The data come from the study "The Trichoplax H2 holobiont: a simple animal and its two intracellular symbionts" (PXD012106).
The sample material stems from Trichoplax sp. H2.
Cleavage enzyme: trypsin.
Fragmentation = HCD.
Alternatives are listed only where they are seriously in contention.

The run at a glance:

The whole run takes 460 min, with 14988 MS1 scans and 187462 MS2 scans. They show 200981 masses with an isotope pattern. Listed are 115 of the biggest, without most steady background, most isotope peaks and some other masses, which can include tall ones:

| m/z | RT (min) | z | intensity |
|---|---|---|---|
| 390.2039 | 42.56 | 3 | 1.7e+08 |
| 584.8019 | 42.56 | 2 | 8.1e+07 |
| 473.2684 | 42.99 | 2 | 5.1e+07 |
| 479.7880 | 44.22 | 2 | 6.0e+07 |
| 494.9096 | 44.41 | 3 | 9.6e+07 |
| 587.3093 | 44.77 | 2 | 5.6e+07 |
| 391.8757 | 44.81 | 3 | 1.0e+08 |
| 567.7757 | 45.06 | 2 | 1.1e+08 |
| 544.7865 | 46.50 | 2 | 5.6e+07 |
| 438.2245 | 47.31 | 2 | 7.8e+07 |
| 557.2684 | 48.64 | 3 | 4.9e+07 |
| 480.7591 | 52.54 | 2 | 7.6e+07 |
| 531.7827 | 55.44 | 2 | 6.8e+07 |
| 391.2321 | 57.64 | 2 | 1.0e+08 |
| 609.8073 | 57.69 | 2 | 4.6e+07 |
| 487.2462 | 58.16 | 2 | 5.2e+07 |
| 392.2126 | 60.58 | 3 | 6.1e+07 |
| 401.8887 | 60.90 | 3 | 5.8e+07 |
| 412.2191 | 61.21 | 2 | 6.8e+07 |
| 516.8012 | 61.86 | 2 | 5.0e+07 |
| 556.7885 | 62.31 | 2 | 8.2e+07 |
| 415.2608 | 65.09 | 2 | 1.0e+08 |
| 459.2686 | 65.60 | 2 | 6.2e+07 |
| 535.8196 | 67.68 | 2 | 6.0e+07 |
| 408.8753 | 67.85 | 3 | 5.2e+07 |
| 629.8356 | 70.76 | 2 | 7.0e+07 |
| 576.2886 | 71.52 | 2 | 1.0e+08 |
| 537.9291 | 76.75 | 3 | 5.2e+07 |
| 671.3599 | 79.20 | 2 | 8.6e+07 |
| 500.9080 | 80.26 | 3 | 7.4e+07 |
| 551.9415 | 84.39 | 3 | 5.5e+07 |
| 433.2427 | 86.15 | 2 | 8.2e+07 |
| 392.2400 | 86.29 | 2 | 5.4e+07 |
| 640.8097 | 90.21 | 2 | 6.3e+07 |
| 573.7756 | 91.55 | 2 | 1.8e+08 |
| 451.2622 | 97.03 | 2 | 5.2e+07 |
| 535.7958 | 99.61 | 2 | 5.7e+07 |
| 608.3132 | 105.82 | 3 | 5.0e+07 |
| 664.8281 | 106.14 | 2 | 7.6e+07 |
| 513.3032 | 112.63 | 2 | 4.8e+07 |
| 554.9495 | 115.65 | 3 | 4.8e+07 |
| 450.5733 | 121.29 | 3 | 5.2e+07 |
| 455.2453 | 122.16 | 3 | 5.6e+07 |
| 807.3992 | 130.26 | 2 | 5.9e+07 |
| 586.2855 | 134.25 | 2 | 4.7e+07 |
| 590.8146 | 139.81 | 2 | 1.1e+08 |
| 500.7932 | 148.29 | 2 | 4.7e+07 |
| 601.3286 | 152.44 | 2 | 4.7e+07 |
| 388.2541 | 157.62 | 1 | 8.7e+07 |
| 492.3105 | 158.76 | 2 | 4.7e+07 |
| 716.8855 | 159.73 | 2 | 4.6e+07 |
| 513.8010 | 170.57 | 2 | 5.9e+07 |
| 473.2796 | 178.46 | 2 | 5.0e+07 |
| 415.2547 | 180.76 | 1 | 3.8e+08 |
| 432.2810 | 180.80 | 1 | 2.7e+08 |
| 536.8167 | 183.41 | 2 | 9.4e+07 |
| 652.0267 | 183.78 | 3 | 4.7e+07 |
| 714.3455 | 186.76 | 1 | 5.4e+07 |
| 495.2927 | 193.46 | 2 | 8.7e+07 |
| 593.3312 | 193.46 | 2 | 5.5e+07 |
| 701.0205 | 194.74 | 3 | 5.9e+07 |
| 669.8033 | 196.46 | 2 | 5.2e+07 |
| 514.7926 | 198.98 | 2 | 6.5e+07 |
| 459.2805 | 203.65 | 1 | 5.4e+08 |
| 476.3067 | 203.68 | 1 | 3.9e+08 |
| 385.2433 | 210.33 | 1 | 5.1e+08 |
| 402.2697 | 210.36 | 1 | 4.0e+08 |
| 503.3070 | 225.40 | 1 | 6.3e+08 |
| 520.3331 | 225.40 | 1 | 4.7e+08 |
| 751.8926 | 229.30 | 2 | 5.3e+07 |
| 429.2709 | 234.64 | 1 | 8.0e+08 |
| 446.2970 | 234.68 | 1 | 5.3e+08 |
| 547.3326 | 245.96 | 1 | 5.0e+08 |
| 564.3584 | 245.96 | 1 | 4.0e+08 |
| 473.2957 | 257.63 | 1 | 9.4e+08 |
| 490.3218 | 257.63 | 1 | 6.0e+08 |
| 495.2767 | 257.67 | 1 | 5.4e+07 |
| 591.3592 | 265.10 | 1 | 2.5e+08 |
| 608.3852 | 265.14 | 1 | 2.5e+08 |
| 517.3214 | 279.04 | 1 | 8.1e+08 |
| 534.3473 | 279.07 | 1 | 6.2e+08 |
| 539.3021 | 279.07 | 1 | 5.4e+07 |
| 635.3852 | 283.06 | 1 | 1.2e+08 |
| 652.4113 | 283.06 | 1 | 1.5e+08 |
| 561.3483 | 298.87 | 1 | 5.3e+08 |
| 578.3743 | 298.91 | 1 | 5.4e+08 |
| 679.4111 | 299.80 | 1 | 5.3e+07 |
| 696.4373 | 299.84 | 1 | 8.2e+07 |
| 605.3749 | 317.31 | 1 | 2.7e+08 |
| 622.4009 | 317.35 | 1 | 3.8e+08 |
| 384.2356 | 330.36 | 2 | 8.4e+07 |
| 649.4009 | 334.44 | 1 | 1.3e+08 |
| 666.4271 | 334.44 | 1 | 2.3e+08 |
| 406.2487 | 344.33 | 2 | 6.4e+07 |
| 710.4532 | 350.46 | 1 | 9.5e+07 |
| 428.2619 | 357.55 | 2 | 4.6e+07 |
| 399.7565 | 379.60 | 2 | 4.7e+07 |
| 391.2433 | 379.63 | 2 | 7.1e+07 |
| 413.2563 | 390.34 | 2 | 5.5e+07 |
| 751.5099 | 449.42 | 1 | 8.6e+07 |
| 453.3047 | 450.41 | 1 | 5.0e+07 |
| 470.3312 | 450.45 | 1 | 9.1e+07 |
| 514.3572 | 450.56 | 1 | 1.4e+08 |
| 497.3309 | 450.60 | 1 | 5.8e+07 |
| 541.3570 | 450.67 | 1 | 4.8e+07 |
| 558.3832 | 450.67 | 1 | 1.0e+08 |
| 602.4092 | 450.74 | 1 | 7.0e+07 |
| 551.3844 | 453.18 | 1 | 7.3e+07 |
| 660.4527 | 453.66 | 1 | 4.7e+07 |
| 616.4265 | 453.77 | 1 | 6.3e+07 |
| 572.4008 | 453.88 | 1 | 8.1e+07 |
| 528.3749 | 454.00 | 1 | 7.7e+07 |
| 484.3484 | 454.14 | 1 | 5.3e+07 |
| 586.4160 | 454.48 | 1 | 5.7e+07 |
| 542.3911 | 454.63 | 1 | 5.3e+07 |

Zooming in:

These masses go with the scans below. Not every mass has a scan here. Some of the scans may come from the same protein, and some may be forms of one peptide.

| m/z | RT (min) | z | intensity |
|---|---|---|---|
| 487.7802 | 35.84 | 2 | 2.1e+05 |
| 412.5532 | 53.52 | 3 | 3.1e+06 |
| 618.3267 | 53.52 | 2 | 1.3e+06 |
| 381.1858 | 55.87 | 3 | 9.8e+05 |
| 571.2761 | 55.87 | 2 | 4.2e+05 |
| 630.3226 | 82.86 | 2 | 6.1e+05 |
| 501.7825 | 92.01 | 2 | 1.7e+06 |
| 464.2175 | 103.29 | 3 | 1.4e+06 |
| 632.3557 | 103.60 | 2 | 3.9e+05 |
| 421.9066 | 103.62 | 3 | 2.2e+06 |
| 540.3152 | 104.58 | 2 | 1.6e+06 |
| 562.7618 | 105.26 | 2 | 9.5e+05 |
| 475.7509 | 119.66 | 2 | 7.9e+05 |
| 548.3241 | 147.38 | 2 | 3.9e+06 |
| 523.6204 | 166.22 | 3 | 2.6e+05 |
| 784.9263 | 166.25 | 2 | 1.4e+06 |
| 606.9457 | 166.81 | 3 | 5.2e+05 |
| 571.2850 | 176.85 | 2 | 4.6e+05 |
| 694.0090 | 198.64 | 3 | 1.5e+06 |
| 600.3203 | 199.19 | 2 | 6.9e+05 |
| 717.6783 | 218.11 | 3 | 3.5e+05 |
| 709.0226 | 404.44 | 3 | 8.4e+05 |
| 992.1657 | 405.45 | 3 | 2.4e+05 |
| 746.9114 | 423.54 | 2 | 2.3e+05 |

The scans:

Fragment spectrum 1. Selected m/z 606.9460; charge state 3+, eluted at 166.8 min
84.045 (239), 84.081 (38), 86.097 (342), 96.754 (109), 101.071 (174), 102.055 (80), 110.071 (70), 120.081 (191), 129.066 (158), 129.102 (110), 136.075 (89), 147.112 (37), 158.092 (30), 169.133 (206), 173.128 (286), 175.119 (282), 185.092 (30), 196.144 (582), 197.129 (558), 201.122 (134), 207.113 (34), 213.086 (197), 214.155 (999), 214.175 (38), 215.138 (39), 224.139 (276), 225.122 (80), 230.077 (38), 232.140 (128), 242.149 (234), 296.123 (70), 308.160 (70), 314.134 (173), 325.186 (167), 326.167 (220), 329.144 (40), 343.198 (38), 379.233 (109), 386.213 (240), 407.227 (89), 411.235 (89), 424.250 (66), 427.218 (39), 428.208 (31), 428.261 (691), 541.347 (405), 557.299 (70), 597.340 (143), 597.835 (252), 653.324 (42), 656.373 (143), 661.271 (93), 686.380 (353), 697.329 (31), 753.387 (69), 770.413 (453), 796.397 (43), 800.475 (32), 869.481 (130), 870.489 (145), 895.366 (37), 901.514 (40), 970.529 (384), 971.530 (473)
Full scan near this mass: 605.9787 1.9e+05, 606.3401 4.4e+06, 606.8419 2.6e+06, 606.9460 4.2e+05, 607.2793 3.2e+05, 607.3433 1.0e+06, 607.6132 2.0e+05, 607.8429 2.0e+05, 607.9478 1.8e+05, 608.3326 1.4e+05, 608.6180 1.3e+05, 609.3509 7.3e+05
First choice: SPFHVEVQSFC(+57.02)DPNR 90%
Peak annotations: 175.119 is y1+; 386.213 is y3+; 84.045 is Imm-E-H2O; 120.081 is Imm-F; 101.071 is Imm-Q; 661.271 is y5+; 102.055 is Imm-E; 110.071 is Imm-H; 796.397 is b7+; 895.366 is y7+; 697.329 is b6+; 185.092 is b2+; 158.092 is y1-NH3+

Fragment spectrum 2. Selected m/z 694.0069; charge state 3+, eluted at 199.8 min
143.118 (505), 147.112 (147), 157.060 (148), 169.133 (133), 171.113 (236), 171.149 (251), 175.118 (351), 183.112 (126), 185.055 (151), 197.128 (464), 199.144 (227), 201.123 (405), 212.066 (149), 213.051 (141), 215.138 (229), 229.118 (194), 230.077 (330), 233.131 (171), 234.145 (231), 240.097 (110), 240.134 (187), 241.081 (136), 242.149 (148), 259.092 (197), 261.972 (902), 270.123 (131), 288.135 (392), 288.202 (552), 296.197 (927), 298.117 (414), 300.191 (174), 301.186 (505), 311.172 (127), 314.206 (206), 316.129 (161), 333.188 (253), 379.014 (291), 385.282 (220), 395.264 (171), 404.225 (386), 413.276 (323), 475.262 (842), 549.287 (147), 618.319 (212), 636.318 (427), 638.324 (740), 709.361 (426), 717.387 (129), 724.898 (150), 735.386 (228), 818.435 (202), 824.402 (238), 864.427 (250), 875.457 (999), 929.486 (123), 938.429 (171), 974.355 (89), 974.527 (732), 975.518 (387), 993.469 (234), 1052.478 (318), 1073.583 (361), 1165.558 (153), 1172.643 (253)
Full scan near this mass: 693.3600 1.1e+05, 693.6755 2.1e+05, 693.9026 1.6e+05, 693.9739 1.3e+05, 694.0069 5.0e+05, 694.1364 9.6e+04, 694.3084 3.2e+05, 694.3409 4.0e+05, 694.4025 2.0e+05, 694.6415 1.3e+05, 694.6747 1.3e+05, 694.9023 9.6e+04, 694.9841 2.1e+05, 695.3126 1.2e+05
First choice: DNEDGTYLVNYRPLEPGK 90%; else GLSATDIQQINNDAYAASAR picked at isotope +1 5%
More than one sequence is compatible with the scan.
Peak annotations, assuming the first: 301.186 is y3+; 230.077 is b2+; 1172.643 is y10+; 724.898 is y12++; 212.066 is b2-H2O+; 147.112 is y1+; 213.051 is b2-NH3+
Probable second peptide in the scan: ITVVVGTVTNDIR/2 at m/z 693.90, with 175.118 is y1+; 215.138 is b2+; 288.202 is y2+; 314.206 is b3+; 413.276 is b4+; 618.319 is y5+; 717.387 is y6+; 818.435 is y7+; 875.457 is y8+; 974.527 is y9+

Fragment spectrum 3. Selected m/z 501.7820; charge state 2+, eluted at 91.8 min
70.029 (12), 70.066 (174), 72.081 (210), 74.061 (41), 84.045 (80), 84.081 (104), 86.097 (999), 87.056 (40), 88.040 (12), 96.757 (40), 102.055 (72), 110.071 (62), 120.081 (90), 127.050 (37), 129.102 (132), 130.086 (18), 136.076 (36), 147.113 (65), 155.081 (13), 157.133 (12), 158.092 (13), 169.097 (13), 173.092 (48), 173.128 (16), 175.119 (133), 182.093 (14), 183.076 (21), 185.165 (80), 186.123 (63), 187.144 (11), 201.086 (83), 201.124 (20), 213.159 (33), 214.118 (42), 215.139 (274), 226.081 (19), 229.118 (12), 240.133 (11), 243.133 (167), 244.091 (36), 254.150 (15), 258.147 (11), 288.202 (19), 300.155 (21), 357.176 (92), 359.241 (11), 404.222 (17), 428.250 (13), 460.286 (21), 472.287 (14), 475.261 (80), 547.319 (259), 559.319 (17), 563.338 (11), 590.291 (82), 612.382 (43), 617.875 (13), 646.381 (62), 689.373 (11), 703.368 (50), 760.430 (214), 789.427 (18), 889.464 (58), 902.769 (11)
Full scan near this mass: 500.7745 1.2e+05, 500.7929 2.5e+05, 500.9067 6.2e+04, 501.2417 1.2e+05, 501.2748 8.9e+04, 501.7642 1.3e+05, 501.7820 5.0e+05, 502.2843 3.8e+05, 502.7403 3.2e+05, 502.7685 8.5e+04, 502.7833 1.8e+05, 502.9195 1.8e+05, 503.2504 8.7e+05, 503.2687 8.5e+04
First choice: IENVSTALR 99%
Peak annotations: 86.097 is Imm-L/I; 215.139 is a2+; 547.319 is y5+; 760.430 is y7+; 72.081 is Imm-V; 243.133 is b2+; 175.119 is y1+; 357.176 is b3+; 84.045 is Imm-E-H2O; 102.055 is Imm-E; 186.123 is internal-NV-CO; 646.381 is y6+; 889.464 is y8+; 173.092 is internal-TA; 214.118 is internal-NV; 74.061 is Imm-T; 87.056 is Imm-N; 244.091 is internal-EN; 460.286 is y4+; 226.081 is internal-EN-H2O; 288.202 is y2+; 158.092 is y1-NH3+; 155.081 is internal-TA-H2O; 359.241 is y3+

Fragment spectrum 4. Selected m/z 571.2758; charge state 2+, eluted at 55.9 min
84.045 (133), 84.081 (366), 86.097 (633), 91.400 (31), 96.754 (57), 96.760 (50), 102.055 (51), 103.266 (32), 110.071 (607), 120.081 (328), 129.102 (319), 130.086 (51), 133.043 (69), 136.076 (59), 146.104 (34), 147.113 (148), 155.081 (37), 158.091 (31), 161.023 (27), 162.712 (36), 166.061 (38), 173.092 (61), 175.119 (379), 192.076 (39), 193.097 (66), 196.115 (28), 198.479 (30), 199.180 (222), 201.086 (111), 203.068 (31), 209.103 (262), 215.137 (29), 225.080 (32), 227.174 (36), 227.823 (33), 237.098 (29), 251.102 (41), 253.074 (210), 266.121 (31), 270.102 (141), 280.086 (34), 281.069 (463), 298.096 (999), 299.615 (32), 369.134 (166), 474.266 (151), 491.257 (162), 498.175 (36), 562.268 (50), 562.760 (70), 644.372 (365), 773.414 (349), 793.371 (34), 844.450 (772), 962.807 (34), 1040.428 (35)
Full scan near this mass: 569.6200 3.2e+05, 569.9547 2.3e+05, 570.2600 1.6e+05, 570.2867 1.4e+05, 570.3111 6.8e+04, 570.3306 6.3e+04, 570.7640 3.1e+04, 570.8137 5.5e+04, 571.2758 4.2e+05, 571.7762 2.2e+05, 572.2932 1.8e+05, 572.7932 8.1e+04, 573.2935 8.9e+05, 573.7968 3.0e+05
First choice: C(+57.02)HAEGLGIER 99%
Peak annotations: 298.096 is b2+; 844.450 is y8+; 86.097 is Imm-L/I; 110.071 is Imm-H; 175.119 is y1+; 644.372 is y6+; 773.414 is y7+; 209.103 is internal-HA; 369.134 is b3+; 491.257 is y9++; 474.266 is y4+; 270.102 is a2+; 84.045 is Imm-E-H2O; 201.086 is internal-AE; 562.760 is p-NH3++; 133.043 is a1+; 173.092 is internal-AE-CO; 102.055 is Imm-E; 562.268 is p-H2O++; 498.175 is b4+; 280.086 is b2-H2O+; 158.091 is y1-NH3+

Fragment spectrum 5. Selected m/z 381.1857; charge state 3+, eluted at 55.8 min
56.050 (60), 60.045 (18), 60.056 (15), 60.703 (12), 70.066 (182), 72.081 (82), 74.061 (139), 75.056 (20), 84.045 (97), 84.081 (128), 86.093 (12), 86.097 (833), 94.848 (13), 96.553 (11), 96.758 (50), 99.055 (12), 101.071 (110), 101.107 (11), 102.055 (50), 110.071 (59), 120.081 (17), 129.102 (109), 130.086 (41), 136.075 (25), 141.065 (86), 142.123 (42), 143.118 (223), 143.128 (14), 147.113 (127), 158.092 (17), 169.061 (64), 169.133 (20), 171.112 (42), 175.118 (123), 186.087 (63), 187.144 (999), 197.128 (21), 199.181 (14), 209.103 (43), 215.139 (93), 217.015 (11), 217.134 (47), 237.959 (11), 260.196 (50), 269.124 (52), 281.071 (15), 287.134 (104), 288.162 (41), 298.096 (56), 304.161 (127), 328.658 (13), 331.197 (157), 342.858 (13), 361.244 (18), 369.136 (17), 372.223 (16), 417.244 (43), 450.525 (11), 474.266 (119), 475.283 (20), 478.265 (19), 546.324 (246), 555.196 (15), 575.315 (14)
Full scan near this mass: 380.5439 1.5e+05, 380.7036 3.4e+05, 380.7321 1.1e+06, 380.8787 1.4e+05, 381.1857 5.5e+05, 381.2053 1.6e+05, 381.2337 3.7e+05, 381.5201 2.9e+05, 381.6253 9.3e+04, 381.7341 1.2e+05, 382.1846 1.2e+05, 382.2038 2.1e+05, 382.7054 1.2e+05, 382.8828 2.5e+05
The same neutral mass as scan 4, at another charge and at about the same time. Shared peaks include scan 4's b2+, b3+, y1+ and y4+.
First choice: C(+57.02)HAEGLGIER 99%
Peak annotations: 86.097 is Imm-L/I; 304.161 is y2+; 175.118 is y1+; 474.266 is y4+; 287.134 is y2-NH3+; 84.045 is Imm-E-H2O; 110.071 is Imm-H; 298.096 is b2+; 102.055 is Imm-E; 417.244 is y3+; 158.092 is y1-NH3+; 369.136 is b3+; 555.196 is b5+

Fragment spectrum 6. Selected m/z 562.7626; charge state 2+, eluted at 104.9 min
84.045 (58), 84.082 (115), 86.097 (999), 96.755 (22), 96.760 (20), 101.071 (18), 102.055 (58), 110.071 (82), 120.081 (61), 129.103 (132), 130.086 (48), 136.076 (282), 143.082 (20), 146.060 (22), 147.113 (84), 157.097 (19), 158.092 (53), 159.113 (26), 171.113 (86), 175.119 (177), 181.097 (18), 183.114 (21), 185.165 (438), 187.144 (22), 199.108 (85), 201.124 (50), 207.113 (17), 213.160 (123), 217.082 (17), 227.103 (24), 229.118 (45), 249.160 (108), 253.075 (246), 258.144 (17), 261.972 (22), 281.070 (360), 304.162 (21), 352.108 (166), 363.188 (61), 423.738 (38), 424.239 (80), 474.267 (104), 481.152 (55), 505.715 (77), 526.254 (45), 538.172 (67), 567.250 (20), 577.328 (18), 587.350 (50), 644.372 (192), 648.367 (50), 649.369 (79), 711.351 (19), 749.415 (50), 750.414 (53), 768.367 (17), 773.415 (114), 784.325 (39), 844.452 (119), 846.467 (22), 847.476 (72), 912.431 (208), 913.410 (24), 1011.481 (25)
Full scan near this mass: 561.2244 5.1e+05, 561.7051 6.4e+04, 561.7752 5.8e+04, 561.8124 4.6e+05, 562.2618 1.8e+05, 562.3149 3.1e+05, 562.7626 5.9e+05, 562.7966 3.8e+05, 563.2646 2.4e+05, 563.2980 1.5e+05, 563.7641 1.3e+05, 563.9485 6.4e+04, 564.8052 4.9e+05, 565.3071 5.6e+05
Compared with scan 5, the neutral mass is about 17.02 Da lighter. Shared peaks include scan 5's y1+, y2+ and y4+. Moved by the same mass: that scan's b2+ to 281.070, b3+ to 352.108, b5+ to 538.172.
First choice: C(+39.99)HAEGLGIER 75%
Peak annotations: 86.097 is Imm-L/I; 281.070 is b2+; 253.075 is a2+; 644.372 is y6+; 175.119 is y1+; 352.108 is b3+; 844.452 is y8+; 773.415 is y7+; 474.267 is y4+; 171.113 is internal-GL; 110.071 is Imm-H; 538.172 is b5+; 84.045 is Imm-E-H2O; 102.055 is Imm-E; 481.152 is b4+; 158.092 is y1-NH3+; 587.350 is y5+; 304.162 is y2+

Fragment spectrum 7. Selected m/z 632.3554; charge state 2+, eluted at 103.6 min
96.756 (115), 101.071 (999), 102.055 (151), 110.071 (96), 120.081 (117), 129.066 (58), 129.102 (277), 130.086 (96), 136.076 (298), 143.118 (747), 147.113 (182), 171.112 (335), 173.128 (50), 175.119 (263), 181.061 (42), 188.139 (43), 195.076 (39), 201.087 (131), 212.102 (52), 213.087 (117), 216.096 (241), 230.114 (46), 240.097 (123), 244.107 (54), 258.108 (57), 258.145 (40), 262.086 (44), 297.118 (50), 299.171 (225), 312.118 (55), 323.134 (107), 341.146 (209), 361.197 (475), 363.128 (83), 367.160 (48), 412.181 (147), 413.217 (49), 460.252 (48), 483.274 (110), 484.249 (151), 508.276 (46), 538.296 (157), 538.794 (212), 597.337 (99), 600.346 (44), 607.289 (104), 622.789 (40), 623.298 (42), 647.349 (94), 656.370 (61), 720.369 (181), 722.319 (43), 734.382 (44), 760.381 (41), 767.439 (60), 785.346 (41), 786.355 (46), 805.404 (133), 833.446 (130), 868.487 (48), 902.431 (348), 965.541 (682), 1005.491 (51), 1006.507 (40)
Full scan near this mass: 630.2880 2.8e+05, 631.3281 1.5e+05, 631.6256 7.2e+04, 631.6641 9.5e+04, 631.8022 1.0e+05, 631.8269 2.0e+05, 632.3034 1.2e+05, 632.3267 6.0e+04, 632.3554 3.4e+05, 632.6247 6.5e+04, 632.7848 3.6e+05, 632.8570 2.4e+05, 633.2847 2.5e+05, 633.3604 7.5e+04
First choice: GIQPTGLLAHEK 99%
Peak annotations: 101.071 is Imm-Q; 143.118 is a2+; 965.541 is y9+; 171.112 is b2+; 129.102 is y1-H2O+; 299.171 is b3+; 538.794 is y10-NH3++; 147.113 is y1+; 538.296 is y10-H2O++; 102.055 is Imm-E; 484.249 is y4+; 483.274 is y9++; 597.337 is y5+; 110.071 is Imm-H; 130.086 is y1-NH3+; 767.439 is y7+; 413.217 is y3+; 868.487 is y8+; 258.145 is y2-H2O+

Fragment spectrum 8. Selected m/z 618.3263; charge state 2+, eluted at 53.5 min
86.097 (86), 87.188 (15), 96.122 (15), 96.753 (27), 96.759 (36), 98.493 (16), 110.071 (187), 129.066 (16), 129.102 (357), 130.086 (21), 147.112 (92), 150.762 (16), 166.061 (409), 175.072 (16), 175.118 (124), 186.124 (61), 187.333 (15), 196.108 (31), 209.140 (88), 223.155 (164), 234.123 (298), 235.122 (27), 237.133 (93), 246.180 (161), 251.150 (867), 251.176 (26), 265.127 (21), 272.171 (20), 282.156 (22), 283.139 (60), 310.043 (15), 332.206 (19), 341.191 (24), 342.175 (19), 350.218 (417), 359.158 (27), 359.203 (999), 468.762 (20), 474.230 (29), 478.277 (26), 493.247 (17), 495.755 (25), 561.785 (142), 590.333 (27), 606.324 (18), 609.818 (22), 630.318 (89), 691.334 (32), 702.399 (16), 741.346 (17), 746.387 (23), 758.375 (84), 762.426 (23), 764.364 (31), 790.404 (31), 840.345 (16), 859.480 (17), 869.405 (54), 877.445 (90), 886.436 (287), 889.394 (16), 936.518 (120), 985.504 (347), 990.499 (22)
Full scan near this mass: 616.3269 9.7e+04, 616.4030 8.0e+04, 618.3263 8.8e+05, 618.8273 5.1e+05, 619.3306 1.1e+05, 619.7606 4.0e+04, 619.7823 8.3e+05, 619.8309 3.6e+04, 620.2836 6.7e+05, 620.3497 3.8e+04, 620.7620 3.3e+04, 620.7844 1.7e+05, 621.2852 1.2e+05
First choice: IHVQQGVDPSR 99%
Peak annotations: 359.203 is y3+; 251.150 is b2+; 350.218 is b3+; 985.504 is y9+; 886.436 is y8+; 110.071 is Imm-H; 223.155 is a2+; 561.785 is y10++; 175.118 is y1+; 237.133 is internal-HV; 877.445 is b8+; 630.318 is y6+; 209.140 is internal-HV-CO; 86.097 is Imm-L/I; 758.375 is y7+; 869.405 is y8-NH3+; 474.230 is y4+; 478.277 is b4+; 341.191 is y3-H2O+; 762.426 is b7+; 609.818 is p-NH3++; 342.175 is y3-NH3+; 332.206 is b3-H2O+; 741.346 is y7-NH3+; 493.247 is internal-HVQQ

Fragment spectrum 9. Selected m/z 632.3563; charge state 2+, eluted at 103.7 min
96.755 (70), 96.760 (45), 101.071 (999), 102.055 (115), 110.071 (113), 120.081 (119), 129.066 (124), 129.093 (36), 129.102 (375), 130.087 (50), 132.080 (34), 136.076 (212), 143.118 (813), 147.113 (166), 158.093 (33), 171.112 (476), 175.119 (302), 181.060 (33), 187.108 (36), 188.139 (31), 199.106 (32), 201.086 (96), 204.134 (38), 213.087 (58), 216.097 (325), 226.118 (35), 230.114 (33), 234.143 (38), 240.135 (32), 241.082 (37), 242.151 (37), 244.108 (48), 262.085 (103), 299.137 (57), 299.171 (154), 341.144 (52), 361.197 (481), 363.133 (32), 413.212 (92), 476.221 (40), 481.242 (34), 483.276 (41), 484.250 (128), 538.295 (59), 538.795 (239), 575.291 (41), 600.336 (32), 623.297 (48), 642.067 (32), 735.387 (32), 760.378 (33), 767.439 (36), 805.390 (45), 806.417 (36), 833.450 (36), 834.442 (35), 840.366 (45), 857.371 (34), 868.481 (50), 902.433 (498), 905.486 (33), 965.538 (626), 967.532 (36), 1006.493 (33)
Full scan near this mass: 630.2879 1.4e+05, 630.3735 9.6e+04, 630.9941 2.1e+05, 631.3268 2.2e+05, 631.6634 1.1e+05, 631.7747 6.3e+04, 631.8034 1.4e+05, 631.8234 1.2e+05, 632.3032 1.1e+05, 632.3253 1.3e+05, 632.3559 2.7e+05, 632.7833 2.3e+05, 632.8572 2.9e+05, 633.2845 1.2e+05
Same precursor as scan 7 and at about the same time. Recurring here: that scan's b3+, y1+, y3+, y4+, y7+, y8+, y9+ and y9++.
First choice: GIQPTGLLAHEK 99%
Peak annotations: 101.071 is Imm-Q; 143.118 is a2+; 965.538 is y9+; 171.112 is b2+; 129.102 is y1-H2O+; 538.795 is y10-NH3++; 147.113 is y1+; 299.171 is b3+; 484.250 is y4+; 102.055 is Imm-E; 110.071 is Imm-H; 413.212 is y3+; 538.295 is y10-H2O++; 868.481 is y8+; 130.087 is y1-NH3+; 483.276 is y9++; 767.439 is y7+

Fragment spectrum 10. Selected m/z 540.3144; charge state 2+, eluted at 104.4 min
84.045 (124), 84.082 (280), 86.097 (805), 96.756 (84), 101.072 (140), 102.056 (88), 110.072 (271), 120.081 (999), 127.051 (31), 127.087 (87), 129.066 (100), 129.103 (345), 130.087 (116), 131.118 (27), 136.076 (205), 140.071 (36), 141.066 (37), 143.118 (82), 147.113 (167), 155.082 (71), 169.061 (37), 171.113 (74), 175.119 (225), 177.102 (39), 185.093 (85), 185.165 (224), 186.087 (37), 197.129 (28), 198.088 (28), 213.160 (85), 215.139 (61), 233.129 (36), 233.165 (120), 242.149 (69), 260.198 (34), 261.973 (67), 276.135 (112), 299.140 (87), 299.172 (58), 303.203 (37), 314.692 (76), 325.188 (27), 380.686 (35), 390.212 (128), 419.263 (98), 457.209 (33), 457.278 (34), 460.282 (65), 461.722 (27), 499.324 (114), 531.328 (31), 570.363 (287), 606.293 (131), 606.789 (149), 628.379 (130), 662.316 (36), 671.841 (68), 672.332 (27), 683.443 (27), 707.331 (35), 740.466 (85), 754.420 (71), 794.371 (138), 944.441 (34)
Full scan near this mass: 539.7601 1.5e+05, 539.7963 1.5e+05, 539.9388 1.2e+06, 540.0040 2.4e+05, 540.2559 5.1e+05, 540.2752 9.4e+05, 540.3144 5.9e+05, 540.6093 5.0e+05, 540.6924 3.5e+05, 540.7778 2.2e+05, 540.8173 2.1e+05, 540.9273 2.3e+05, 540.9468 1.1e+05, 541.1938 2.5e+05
First choice: ANGPGIAPVGVK 99%
Peak annotations: 86.097 is Imm-L/I; 129.103 is y1-H2O+; 570.363 is y6+; 84.082 is Imm-K-NH3; 147.113 is y1+; 130.087 is y1-NH3+; 499.324 is y5+; 419.263 is y9++; 740.466 is y8+; 242.149 is internal-GIA; 303.203 is y3+; 169.061 is b2-NH3+; 186.087 is b2+; 683.443 is y7+; 325.188 is internal-GPGI

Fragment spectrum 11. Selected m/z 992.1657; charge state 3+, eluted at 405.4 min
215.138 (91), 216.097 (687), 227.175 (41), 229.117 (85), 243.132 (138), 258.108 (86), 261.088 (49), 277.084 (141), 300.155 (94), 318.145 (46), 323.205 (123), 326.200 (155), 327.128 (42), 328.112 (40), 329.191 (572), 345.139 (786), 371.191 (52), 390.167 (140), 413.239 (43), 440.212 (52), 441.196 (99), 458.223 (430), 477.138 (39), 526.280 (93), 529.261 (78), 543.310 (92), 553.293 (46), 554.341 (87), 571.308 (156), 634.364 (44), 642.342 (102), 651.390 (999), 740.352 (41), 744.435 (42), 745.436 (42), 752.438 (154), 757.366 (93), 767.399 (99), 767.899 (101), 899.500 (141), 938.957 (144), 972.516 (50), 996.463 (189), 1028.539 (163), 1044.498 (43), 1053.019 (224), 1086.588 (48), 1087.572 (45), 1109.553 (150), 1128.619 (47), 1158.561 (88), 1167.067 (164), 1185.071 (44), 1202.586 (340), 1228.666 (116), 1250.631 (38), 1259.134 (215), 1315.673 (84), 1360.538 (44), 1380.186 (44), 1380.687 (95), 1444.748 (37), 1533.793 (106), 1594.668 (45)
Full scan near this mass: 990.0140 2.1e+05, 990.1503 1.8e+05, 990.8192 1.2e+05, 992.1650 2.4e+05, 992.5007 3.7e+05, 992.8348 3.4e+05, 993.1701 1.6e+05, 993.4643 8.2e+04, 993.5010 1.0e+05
First choice: SQELLADIIDNNDGTFTVEFTPPKPGR 99%
Peak annotations: 651.390 is y6+; 345.139 is b3+; 216.097 is b2+; 329.191 is y3+; 458.223 is b4+; 1202.586 is y22++; 1053.019 is y19++; 1259.134 is y23++; 996.463 is y18++; 1167.067 is y21++; 1028.539 is y9+; 571.308 is b5+; 326.200 is y6++; 752.438 is y7+; 1109.553 is y20++; 938.957 is y17++; 899.500 is y8+; 243.132 is internal-EL; 323.205 is internal-PPK; 1228.666 is y11+; 1533.793 is y14+; 642.342 is b6+; 767.899 is y14++ iso1; 441.196 is b4-NH3+; 767.399 is y14++; 1380.687 is y25++ iso1; 300.155 is internal-LAD; 757.366 is b7+; 543.310 is a5+; 215.138 is internal-EL-CO; 1158.561 is y21-NH3++; 554.341 is y5+; 258.108 is internal-QE; 229.117 is internal-DI; 1315.673 is y24++; 440.212 is b4-H2O+; 371.191 is internal-QEL; 553.293 is b5-H2O+; 1380.186 is y25++; 634.364 is y6-NH3+; 1044.498 is y19-NH3++; 413.239 is internal-LLAD; 327.128 is b3-H2O+; 227.175 is internal-LL; 740.352 is b7-NH3+; 328.112 is b3-NH3+; 1250.631 is y23-NH3++

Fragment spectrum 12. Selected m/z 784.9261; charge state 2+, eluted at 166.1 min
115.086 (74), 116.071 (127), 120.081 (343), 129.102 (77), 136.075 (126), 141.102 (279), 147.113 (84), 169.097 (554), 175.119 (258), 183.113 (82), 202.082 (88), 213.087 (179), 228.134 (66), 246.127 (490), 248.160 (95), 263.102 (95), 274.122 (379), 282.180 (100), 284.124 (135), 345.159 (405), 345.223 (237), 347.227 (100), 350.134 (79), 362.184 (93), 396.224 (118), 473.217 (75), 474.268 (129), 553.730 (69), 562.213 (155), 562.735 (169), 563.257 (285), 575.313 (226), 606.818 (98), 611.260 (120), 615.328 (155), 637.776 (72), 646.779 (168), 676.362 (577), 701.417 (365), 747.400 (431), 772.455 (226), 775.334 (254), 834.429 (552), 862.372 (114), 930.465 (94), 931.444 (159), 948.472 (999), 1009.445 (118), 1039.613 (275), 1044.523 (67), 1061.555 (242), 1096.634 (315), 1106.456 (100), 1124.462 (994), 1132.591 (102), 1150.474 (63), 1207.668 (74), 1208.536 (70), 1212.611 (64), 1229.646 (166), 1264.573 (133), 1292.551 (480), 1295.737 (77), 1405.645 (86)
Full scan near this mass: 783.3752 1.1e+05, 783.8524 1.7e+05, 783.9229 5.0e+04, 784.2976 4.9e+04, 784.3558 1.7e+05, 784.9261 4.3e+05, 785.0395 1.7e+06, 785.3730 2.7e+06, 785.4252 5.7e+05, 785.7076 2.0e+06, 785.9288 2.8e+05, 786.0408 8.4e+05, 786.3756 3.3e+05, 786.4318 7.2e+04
First choice: C(+57.02)LAQGPGLAPTGVVTK 99%
Peak annotations: 246.127 is a2+; 345.159 is b3+; 274.122 is b2+; 701.417 is y7+; 1096.634 is y12+; 1039.613 is y11+; 772.455 is y8+; 282.180 is internal-LAP; 347.227 is y3+; 248.160 is y2+; 147.113 is y1+; 129.102 is y1-H2O+; 1295.737 is y14+; 473.217 is b4+; 1207.668 is y13-NH3+
Probable second peptide in the scan: YRNEPDSFDPAINSATTEAVR/3 at m/z 785.04, with 175.119 is y1+; 345.223 is y3+; 474.268 is y4+; 563.257 is b4+; 575.313 is y5+; 676.362 is y6+; 747.400 is y7+; 775.334 is b6+; 834.429 is y8+; 862.372 is b7+; 948.472 is y9+; 1061.555 is y10+; 1124.462 is b9+; 1132.591 is y11+; 1229.646 is y12+; 1292.551 is b11+; 1405.645 is b12+

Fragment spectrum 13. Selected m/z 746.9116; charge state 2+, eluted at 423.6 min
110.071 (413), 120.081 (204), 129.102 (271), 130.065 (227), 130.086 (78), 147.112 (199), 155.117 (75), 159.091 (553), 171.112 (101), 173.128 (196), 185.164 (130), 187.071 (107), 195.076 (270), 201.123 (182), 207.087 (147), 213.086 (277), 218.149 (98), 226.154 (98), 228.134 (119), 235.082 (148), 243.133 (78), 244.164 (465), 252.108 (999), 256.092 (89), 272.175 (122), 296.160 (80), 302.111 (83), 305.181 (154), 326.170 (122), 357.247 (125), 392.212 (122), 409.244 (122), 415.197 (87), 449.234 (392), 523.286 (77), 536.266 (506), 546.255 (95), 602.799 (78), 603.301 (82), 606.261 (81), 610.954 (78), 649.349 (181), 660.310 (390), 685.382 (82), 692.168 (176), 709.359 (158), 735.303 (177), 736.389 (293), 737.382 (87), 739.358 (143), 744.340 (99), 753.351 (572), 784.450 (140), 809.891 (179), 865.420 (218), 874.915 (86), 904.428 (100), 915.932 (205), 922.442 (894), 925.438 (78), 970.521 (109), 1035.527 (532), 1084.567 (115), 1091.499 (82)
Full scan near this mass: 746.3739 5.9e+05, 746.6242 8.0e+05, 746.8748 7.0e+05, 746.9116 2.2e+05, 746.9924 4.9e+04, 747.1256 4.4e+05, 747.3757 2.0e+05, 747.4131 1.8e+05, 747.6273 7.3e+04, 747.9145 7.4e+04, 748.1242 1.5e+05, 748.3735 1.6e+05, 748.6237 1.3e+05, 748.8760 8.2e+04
First choice: (-17.03)-QALLNWVNDVLPK 99%
Peak annotations: 159.091 is Imm-W; 244.164 is y2+; 129.102 is y1-H2O+; 147.112 is y1+; 709.359 is b6+; 784.450 is y7+; 357.247 is y3+; 392.212 is b4-NH3+; 409.244 is b4+; 1084.567 is y9+; 970.521 is y8+; 226.154 is y2-H2O+; 685.382 is y6+; 296.160 is b3+; 130.086 is y1-NH3+; 523.286 is b5+
Probable second peptide in the scan: HNPEQEKEVLDWIETVIGESLSGSSAK/4 at m/z 746.37, with 218.149 is y2+; 252.108 is b2+; 305.181 is y3+; 449.234 is y5+; 536.266 is y6+; 606.261 is b5+; 649.349 is y7+; 735.303 is b6+; 865.420 is y9+; 922.442 is y10+; 1035.527 is y11+; 1091.499 is b9+

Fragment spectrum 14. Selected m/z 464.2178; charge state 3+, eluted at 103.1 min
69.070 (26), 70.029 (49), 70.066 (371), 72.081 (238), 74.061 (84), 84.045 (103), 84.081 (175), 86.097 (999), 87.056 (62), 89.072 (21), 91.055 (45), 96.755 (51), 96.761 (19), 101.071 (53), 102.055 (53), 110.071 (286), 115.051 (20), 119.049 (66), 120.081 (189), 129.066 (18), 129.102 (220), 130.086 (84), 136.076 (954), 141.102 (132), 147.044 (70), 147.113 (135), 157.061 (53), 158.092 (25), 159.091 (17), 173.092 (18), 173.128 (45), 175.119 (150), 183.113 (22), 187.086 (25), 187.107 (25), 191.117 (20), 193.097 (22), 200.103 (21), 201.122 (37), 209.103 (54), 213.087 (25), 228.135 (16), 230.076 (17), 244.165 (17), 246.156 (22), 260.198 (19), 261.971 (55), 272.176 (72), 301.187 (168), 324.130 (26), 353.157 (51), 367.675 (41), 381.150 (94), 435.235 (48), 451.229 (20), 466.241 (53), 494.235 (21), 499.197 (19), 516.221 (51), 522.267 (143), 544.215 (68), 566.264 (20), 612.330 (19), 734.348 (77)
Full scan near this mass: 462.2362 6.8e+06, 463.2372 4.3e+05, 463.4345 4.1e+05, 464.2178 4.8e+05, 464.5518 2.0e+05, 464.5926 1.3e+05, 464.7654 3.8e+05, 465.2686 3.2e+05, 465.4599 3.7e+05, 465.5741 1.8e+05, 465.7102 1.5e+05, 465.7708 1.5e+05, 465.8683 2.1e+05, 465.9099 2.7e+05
First choice: YGDAHIPDSPYR 90%
Peak annotations: 86.097 is Imm-L/I; 136.076 is Imm-Y; 70.066 is Imm-P; 110.071 is Imm-H; 175.119 is y1+; 522.267 is y4+; 381.150 is internal-GDAH; 734.348 is y6+; 544.215 is b5+; 209.103 is internal-AH; 516.221 is a5+; 435.235 is y3+; 367.675 is y6++; 324.130 is internal-DAH; 158.092 is y1-NH3+; 213.087 is internal-PD; 193.097 is a2+

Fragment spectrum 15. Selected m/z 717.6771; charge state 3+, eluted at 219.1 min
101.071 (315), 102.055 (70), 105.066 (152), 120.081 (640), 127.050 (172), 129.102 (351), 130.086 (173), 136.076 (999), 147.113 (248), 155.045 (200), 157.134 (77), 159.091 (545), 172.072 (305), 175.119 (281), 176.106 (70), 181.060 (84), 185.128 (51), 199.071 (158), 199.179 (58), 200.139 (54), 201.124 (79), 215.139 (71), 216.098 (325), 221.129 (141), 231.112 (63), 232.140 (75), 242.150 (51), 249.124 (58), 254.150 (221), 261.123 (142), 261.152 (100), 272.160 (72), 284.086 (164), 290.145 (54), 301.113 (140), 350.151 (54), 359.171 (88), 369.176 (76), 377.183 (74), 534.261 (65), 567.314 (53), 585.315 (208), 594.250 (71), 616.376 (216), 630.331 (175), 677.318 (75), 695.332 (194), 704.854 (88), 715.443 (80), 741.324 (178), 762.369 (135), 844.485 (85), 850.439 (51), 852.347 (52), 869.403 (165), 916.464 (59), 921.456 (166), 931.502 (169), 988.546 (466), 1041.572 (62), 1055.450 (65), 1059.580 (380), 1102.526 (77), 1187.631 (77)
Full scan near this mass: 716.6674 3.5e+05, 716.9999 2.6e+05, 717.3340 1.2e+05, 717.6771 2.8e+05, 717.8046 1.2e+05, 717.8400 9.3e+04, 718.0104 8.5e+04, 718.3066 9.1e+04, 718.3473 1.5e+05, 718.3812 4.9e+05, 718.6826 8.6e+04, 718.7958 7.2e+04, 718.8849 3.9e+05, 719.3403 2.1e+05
First choice: GNELDVDIIDNRDDTFTAK 90%
Peak annotations: 120.081 is Imm-F; 129.102 is y1-H2O+; 172.072 is b2+; 147.113 is y1+; 155.045 is b2-NH3+; 130.086 is y1-NH3+; 869.403 is y15++; 284.086 is b3-NH3+; 301.113 is b3+; 762.369 is y13++; 704.854 is y12++; 201.124 is y2-NH3+; 102.055 is Imm-E; 534.261 is y9++; 200.139 is y2-H2O+; 567.314 is y5+

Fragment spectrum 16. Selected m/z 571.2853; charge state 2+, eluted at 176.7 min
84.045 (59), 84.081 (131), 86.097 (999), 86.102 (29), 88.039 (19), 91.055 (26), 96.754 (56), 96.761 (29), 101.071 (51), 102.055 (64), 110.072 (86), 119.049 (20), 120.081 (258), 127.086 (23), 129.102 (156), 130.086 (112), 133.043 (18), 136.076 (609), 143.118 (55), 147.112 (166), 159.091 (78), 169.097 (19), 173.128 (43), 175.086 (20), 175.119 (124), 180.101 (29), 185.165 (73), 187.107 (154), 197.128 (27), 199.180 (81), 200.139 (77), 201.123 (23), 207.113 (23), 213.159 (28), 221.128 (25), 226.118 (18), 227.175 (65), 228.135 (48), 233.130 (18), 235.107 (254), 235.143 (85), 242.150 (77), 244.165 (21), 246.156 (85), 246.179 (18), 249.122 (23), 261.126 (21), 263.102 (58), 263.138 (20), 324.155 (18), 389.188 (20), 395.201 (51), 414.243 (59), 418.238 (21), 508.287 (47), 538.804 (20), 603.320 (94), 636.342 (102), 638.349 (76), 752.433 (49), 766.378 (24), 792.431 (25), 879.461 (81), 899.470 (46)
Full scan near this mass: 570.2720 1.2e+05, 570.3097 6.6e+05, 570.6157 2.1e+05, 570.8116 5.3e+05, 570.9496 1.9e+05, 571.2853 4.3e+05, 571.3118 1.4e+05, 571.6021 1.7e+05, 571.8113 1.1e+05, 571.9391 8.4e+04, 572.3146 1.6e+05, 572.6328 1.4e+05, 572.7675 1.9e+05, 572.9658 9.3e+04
First choice: DFSGVQIYGR 99%
Peak annotations: 86.097 is Imm-L/I; 136.076 is Imm-Y; 120.081 is Imm-F; 235.107 is a2+; 175.119 is y1+; 636.342 is y5+; 879.461 is y8+; 242.150 is internal-QI; 200.139 is internal-VQ-CO; 84.045 is Imm-Q-NH3; 263.102 is b2+; 395.201 is y3+; 101.071 is Imm-Q; 228.135 is internal-VQ; 508.287 is y4+; 792.431 is y7+; 88.039 is a1+

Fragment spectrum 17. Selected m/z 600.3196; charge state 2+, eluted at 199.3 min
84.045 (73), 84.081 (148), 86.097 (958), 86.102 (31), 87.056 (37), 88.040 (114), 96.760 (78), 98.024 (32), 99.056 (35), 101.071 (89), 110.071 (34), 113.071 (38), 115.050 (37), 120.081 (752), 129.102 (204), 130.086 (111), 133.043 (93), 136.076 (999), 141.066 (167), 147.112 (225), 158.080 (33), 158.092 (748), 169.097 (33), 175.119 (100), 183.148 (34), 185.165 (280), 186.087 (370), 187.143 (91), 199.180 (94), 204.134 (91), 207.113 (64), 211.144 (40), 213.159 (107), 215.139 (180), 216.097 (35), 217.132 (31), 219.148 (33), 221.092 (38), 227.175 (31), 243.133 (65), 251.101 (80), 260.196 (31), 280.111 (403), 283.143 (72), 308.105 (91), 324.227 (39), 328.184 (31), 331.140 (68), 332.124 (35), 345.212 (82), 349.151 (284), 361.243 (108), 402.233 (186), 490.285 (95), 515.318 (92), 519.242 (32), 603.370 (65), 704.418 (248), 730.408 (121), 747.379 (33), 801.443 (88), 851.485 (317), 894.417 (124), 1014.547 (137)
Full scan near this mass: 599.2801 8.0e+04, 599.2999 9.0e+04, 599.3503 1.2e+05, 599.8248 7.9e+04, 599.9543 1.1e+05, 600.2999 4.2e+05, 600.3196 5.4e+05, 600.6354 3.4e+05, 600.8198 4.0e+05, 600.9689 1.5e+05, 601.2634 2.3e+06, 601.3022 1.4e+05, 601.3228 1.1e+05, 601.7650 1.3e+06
First choice: NAYFTIETLK 99%
Peak annotations: 136.076 is Imm-Y; 86.097 is Imm-L/I; 120.081 is Imm-F; 158.092 is a2+; 186.087 is b2+; 851.485 is y7+; 349.151 is b3+; 704.418 is y6+; 147.112 is y1+; 129.102 is y1-H2O+; 215.139 is internal-TI; 84.081 is Imm-K-NH3; 1014.547 is y8+; 130.086 is y1-NH3+; 361.243 is y3+; 490.285 is y4+; 187.143 is internal-TI-CO; 84.045 is Imm-E-H2O; 331.140 is b3-H2O+; 603.370 is y5+; 243.133 is internal-IE; 87.056 is a1+; 332.124 is b3-NH3+; 260.196 is y2+
Probable second peptide in the scan: IVDYGDSFTASQLGPTK/3 at m/z 600.30, with 213.159 is b2+; 328.184 is b3+; 345.212 is y3+; 402.233 is y4+; 515.318 is y5+; 730.408 is y7+; 801.443 is y8+

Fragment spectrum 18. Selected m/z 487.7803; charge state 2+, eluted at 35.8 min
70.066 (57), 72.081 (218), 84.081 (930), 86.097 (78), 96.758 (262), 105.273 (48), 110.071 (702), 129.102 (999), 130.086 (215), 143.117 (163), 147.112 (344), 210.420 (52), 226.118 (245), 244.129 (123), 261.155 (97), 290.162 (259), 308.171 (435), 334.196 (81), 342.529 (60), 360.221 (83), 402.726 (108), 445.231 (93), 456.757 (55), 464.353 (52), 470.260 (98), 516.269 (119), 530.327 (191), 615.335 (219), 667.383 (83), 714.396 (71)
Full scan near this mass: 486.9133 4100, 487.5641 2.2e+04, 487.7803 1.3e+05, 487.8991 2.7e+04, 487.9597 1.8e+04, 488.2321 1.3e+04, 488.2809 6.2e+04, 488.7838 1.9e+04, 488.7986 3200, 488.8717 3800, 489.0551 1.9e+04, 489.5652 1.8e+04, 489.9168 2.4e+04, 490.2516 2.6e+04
First choice: GLHHAVVNK 99%
Peak annotations: 129.102 is y1-H2O+; 84.081 is Imm-K-NH3; 110.071 is Imm-H; 308.171 is b3+; 147.112 is y1+; 290.162 is b3-H2O+; 615.335 is b6+; 72.081 is Imm-V; 130.086 is y1-NH3+; 530.327 is y5+; 143.117 is a2+; 244.129 is y2-NH3+; 516.269 is b5+; 402.726 is y7++; 261.155 is y2+; 445.231 is b4+; 667.383 is y6+; 360.221 is y3+; 334.196 is y6++; 86.097 is Imm-L/I; 714.396 is b7+

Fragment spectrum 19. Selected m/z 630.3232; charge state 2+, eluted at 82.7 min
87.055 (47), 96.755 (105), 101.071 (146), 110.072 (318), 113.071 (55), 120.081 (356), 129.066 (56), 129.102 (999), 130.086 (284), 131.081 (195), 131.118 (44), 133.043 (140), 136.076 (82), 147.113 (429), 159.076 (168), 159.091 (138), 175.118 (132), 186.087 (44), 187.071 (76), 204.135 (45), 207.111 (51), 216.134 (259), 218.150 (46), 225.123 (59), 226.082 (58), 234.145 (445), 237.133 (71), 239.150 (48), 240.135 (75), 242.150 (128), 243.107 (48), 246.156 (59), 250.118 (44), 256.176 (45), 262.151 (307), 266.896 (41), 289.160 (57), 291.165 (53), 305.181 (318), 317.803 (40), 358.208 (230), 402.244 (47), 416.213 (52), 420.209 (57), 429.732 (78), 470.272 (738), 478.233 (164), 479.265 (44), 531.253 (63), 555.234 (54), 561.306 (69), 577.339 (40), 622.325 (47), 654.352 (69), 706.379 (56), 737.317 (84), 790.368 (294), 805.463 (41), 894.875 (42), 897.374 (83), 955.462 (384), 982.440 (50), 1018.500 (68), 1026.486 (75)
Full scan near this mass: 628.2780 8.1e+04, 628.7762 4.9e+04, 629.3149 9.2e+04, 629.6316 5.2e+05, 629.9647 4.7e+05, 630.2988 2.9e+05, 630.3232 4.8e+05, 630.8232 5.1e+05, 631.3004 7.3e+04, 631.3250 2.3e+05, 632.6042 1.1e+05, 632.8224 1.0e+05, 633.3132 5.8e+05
First choice: VRVDPSWDASK 99%
Peak annotations: 129.102 is y1-H2O+; 470.272 is b4+; 234.145 is y2+; 147.113 is y1+; 955.462 is b8+; 305.181 is y3+; 790.368 is y7+; 130.086 is y1-NH3+; 216.134 is y2-H2O+; 131.081 is internal-AS-CO; 159.076 is internal-AS; 478.233 is b8++; 159.091 is Imm-W; 187.071 is internal-DA; 1026.486 is b9+; 654.352 is b6+; 420.209 is y4+; 239.150 is b2-NH3+; 256.176 is b2+

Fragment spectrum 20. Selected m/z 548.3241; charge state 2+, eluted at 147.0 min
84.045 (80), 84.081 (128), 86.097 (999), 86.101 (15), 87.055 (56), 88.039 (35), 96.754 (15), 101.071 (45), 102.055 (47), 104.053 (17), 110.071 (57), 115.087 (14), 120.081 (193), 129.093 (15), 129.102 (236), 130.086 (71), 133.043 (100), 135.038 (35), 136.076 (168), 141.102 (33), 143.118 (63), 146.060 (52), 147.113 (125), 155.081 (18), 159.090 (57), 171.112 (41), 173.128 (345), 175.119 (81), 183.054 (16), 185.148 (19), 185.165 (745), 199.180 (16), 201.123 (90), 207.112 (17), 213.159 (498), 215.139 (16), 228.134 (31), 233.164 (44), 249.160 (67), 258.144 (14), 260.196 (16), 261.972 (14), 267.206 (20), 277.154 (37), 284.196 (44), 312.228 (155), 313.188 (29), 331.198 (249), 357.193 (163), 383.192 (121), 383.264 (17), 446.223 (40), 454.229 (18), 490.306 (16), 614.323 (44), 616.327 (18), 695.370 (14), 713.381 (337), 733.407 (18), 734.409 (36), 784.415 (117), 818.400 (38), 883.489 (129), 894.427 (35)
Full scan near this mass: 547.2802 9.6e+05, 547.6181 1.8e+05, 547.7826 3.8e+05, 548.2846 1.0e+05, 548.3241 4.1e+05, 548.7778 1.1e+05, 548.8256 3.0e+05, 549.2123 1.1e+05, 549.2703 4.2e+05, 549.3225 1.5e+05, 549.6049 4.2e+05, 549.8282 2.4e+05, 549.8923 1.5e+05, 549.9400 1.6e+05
First choice: VIVAPGIDPSK 99%
Peak annotations: 86.097 is Imm-L/I; 185.165 is a2+; 213.159 is b2+; 713.381 is y7+; 331.198 is y3+; 129.102 is y1-H2O+; 357.193 is y7++; 312.228 is b3+; 883.489 is y9+; 84.081 is Imm-K-NH3; 147.113 is y1+; 383.192 is internal-PGID; 784.415 is y8+; 130.086 is y1-NH3+; 143.118 is internal-VA-CO; 284.196 is internal-IVA; 171.112 is internal-VA; 446.223 is y4+; 88.039 is Imm-D; 313.188 is y3-H2O+; 155.081 is internal-PG; 616.327 is y6+; 383.264 is b4+; 695.370 is y7-H2O+

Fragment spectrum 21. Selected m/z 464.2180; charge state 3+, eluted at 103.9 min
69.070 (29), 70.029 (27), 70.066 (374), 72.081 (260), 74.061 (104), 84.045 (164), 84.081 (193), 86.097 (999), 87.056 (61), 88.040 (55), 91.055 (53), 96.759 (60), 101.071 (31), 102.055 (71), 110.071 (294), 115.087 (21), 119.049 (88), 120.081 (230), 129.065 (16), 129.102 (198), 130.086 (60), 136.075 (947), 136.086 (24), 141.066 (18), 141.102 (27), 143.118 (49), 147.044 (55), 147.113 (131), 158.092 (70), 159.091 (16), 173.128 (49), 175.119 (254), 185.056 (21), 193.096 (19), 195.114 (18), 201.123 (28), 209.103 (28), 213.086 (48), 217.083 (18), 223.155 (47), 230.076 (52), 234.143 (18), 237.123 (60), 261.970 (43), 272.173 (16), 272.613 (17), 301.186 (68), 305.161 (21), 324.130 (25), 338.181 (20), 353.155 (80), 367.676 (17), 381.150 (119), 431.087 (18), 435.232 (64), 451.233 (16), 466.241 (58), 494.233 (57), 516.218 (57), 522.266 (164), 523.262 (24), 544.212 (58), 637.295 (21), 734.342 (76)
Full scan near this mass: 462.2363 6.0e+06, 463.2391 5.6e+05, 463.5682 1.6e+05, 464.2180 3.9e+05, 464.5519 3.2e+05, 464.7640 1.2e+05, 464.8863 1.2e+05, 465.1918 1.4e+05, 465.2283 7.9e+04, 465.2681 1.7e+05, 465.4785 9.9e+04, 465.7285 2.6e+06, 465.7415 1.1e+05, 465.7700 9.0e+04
Same precursor as scan 14. The peaks in common include scan 14's b5+, y1+, y3+, y4+, y6+ and y6++.
First choice: YGDAHIPDSPYR 99%
Peak annotations: 86.097 is Imm-L/I; 136.075 is Imm-Y; 70.066 is Imm-P; 110.071 is Imm-H; 175.119 is y1+; 522.266 is y4+; 381.150 is internal-GDAH; 734.342 is y6+; 158.092 is y1-NH3+; 435.232 is y3+; 544.212 is b5+; 516.218 is a5+; 88.040 is Imm-D; 213.086 is internal-PD; 209.103 is internal-AH; 324.130 is internal-DAH; 637.295 is y5+; 338.181 is y2+; 193.096 is a2+; 367.676 is y6++; 272.613 is b5++

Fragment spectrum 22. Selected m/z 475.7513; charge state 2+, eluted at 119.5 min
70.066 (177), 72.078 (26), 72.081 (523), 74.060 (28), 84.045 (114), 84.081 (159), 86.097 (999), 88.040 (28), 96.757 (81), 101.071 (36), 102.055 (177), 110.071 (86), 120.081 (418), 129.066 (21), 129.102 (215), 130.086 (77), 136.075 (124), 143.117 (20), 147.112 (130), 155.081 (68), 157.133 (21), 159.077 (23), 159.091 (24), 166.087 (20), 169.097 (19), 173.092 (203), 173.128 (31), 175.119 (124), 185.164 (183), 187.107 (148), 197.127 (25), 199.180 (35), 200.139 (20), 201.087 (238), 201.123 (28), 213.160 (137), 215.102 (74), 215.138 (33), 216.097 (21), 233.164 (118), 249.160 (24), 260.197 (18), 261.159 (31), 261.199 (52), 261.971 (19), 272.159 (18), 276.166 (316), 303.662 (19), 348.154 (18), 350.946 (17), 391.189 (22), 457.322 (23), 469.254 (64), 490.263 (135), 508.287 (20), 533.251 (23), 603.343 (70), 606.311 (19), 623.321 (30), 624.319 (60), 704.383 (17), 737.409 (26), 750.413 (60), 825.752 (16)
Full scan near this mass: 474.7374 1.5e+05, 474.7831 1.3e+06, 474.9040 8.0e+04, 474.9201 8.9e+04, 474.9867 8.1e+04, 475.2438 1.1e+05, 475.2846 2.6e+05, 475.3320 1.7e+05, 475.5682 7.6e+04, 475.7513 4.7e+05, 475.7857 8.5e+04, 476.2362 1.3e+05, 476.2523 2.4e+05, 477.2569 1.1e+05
First choice: AEFIVDTR 99%
Peak annotations: 86.097 is Imm-L/I; 72.081 is Imm-V; 120.081 is Imm-F; 276.166 is y2+; 201.087 is b2+; 173.092 is a2+; 185.164 is internal-IV-CO; 102.055 is Imm-E; 187.107 is internal-VD-CO; 213.160 is internal-IV; 490.263 is y4+; 175.119 is y1+; 233.164 is internal-FI-CO; 84.045 is Imm-E-H2O; 215.102 is internal-VD; 603.343 is y5+; 750.413 is y6+; 261.159 is internal-FI; 74.060 is Imm-T; 88.040 is Imm-D; 391.189 is y3+; 348.154 is b3+

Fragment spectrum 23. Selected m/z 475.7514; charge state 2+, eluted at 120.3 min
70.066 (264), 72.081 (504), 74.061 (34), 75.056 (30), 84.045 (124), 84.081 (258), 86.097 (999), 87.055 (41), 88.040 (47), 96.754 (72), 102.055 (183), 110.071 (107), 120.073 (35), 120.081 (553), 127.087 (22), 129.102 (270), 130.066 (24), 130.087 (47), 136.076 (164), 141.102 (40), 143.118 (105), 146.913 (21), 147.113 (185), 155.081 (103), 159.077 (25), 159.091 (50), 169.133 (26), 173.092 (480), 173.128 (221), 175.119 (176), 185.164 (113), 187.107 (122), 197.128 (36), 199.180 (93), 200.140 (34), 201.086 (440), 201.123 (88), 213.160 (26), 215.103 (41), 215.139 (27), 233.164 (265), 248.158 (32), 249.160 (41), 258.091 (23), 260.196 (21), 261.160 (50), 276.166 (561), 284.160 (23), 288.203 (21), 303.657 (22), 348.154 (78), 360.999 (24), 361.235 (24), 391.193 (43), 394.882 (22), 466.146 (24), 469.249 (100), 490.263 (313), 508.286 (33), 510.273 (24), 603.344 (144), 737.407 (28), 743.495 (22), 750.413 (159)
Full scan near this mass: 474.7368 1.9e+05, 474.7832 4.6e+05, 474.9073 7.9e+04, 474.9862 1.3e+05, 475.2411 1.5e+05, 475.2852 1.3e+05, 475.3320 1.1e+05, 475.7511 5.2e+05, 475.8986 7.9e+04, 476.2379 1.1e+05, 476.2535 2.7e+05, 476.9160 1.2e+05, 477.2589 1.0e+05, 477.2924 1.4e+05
Same precursor as scan 22. Shared peaks include that scan's b2+, b3+, y1+, y2+, y3+, y4+, y5+ and y6+.
First choice: AEFIVDTR 99%
Peak annotations: 86.097 is Imm-L/I; 276.166 is y2+; 120.081 is Imm-F; 72.081 is Imm-V; 173.092 is a2+; 201.086 is b2+; 490.263 is y4+; 233.164 is internal-FI-CO; 102.055 is Imm-E; 175.119 is y1+; 750.413 is y6+; 603.344 is y5+; 84.045 is Imm-E-H2O; 187.107 is internal-VD-CO; 185.164 is internal-IV-CO; 348.154 is b3+; 261.160 is internal-FI; 88.040 is Imm-D; 391.193 is y3+; 215.103 is internal-VD; 74.061 is Imm-T; 213.160 is internal-IV

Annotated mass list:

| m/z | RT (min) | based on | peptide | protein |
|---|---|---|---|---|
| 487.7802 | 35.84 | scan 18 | GLHHAVVNK | Calponin-homology (CH) domain-containing protein (B3SCS9) |
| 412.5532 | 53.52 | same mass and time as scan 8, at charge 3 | IHVQQGVDPSR | Calponin-homology (CH) domain-containing protein (B3SCS9) |
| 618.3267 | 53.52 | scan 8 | IHVQQGVDPSR | Calponin-homology (CH) domain-containing protein (B3SCS9) |
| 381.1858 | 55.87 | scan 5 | C(+57.02)HAEGLGIER | Calponin-homology (CH) domain-containing protein (B3SCS9) |
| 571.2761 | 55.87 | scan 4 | C(+57.02)HAEGLGIER | Calponin-homology (CH) domain-containing protein (B3SCS9) |
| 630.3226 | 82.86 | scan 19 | VRVDPSWDASK | Calponin-homology (CH) domain-containing protein (B3SCS9) |
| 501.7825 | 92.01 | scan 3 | IENVSTALR | Calponin-homology (CH) domain-containing protein (B3SCS9) |
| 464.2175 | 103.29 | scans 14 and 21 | YGDAHIPDSPYR | Calponin-homology (CH) domain-containing protein (B3SCS9) |
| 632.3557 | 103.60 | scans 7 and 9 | GIQPTGLLAHEK | Calponin-homology (CH) domain-containing protein (B3SCS9) |
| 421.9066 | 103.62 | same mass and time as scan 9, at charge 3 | GIQPTGLLAHEK | Calponin-homology (CH) domain-containing protein (B3SCS9) |
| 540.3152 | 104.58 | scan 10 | ANGPGIAPVGVK | Calponin-homology (CH) domain-containing protein (B3SCS9) |
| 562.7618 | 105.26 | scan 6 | C(+39.99)HAEGLGIER (uncertain) | Calponin-homology (CH) domain-containing protein (B3SCS9), if the peptide is right |
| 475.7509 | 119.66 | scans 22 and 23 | AEFIVDTR | Calponin-homology (CH) domain-containing protein (B3SCS9) |
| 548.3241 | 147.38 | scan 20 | VIVAPGIDPSK | Calponin-homology (CH) domain-containing protein (B3SCS9) |
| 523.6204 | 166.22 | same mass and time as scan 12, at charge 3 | C(+57.02)LAQGPGLAPTGVVTK | Calponin-homology (CH) domain-containing protein (B3SCS9) |
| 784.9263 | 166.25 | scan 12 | C(+57.02)LAQGPGLAPTGVVTK | Calponin-homology (CH) domain-containing protein (B3SCS9) |
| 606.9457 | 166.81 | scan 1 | SPFHVEVQSFC(+57.02)DPNR | Calponin-homology (CH) domain-containing protein (B3SCS9) |
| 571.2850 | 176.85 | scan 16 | DFSGVQIYGR | Calponin-homology (CH) domain-containing protein (B3SCS9) |
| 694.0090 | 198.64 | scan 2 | DNEDGTYLVNYRPLEPGK | Calponin-homology (CH) domain-containing protein (B3SCS9) |
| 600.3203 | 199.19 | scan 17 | NAYFTIETLK | Calponin-homology (CH) domain-containing protein (B3SCS9) |
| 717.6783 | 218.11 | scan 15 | GNELDVDIIDNRDDTFTAK | Calponin-homology (CH) domain-containing protein (B3SCS9) |
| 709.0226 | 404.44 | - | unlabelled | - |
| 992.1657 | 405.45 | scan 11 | SQELLADIIDNNDGTFTVEFTPPKPGR | Calponin-homology (CH) domain-containing protein (B3SCS9) |
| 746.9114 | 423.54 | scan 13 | (-17.03)-QALLNWVNDVLPK | Calponin-homology (CH) domain-containing protein (B3SCS9) |

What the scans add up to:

- Scans 1, 2, 3, 4, 5, 7, 8, 9, 10, 11, 12, 13, 14, 15, 16, 17, 18, 19, 20, 21, 22 and 23: 18 peptides of Calponin-homology (CH) domain-containing protein (TRIADDRAFT_62084, B3SCS9, Trichoplax adhaerens). These scans cover residues 91-99, 184-196, 305-324, 382-396, 485-495, 600-618, 729-747, 787-798, 830-856, 863-874, 886-895, 981-1007, 1140-1157, 1183-1192 and 1367-1377 of its 3834 residues. Scan 6 may belong here too.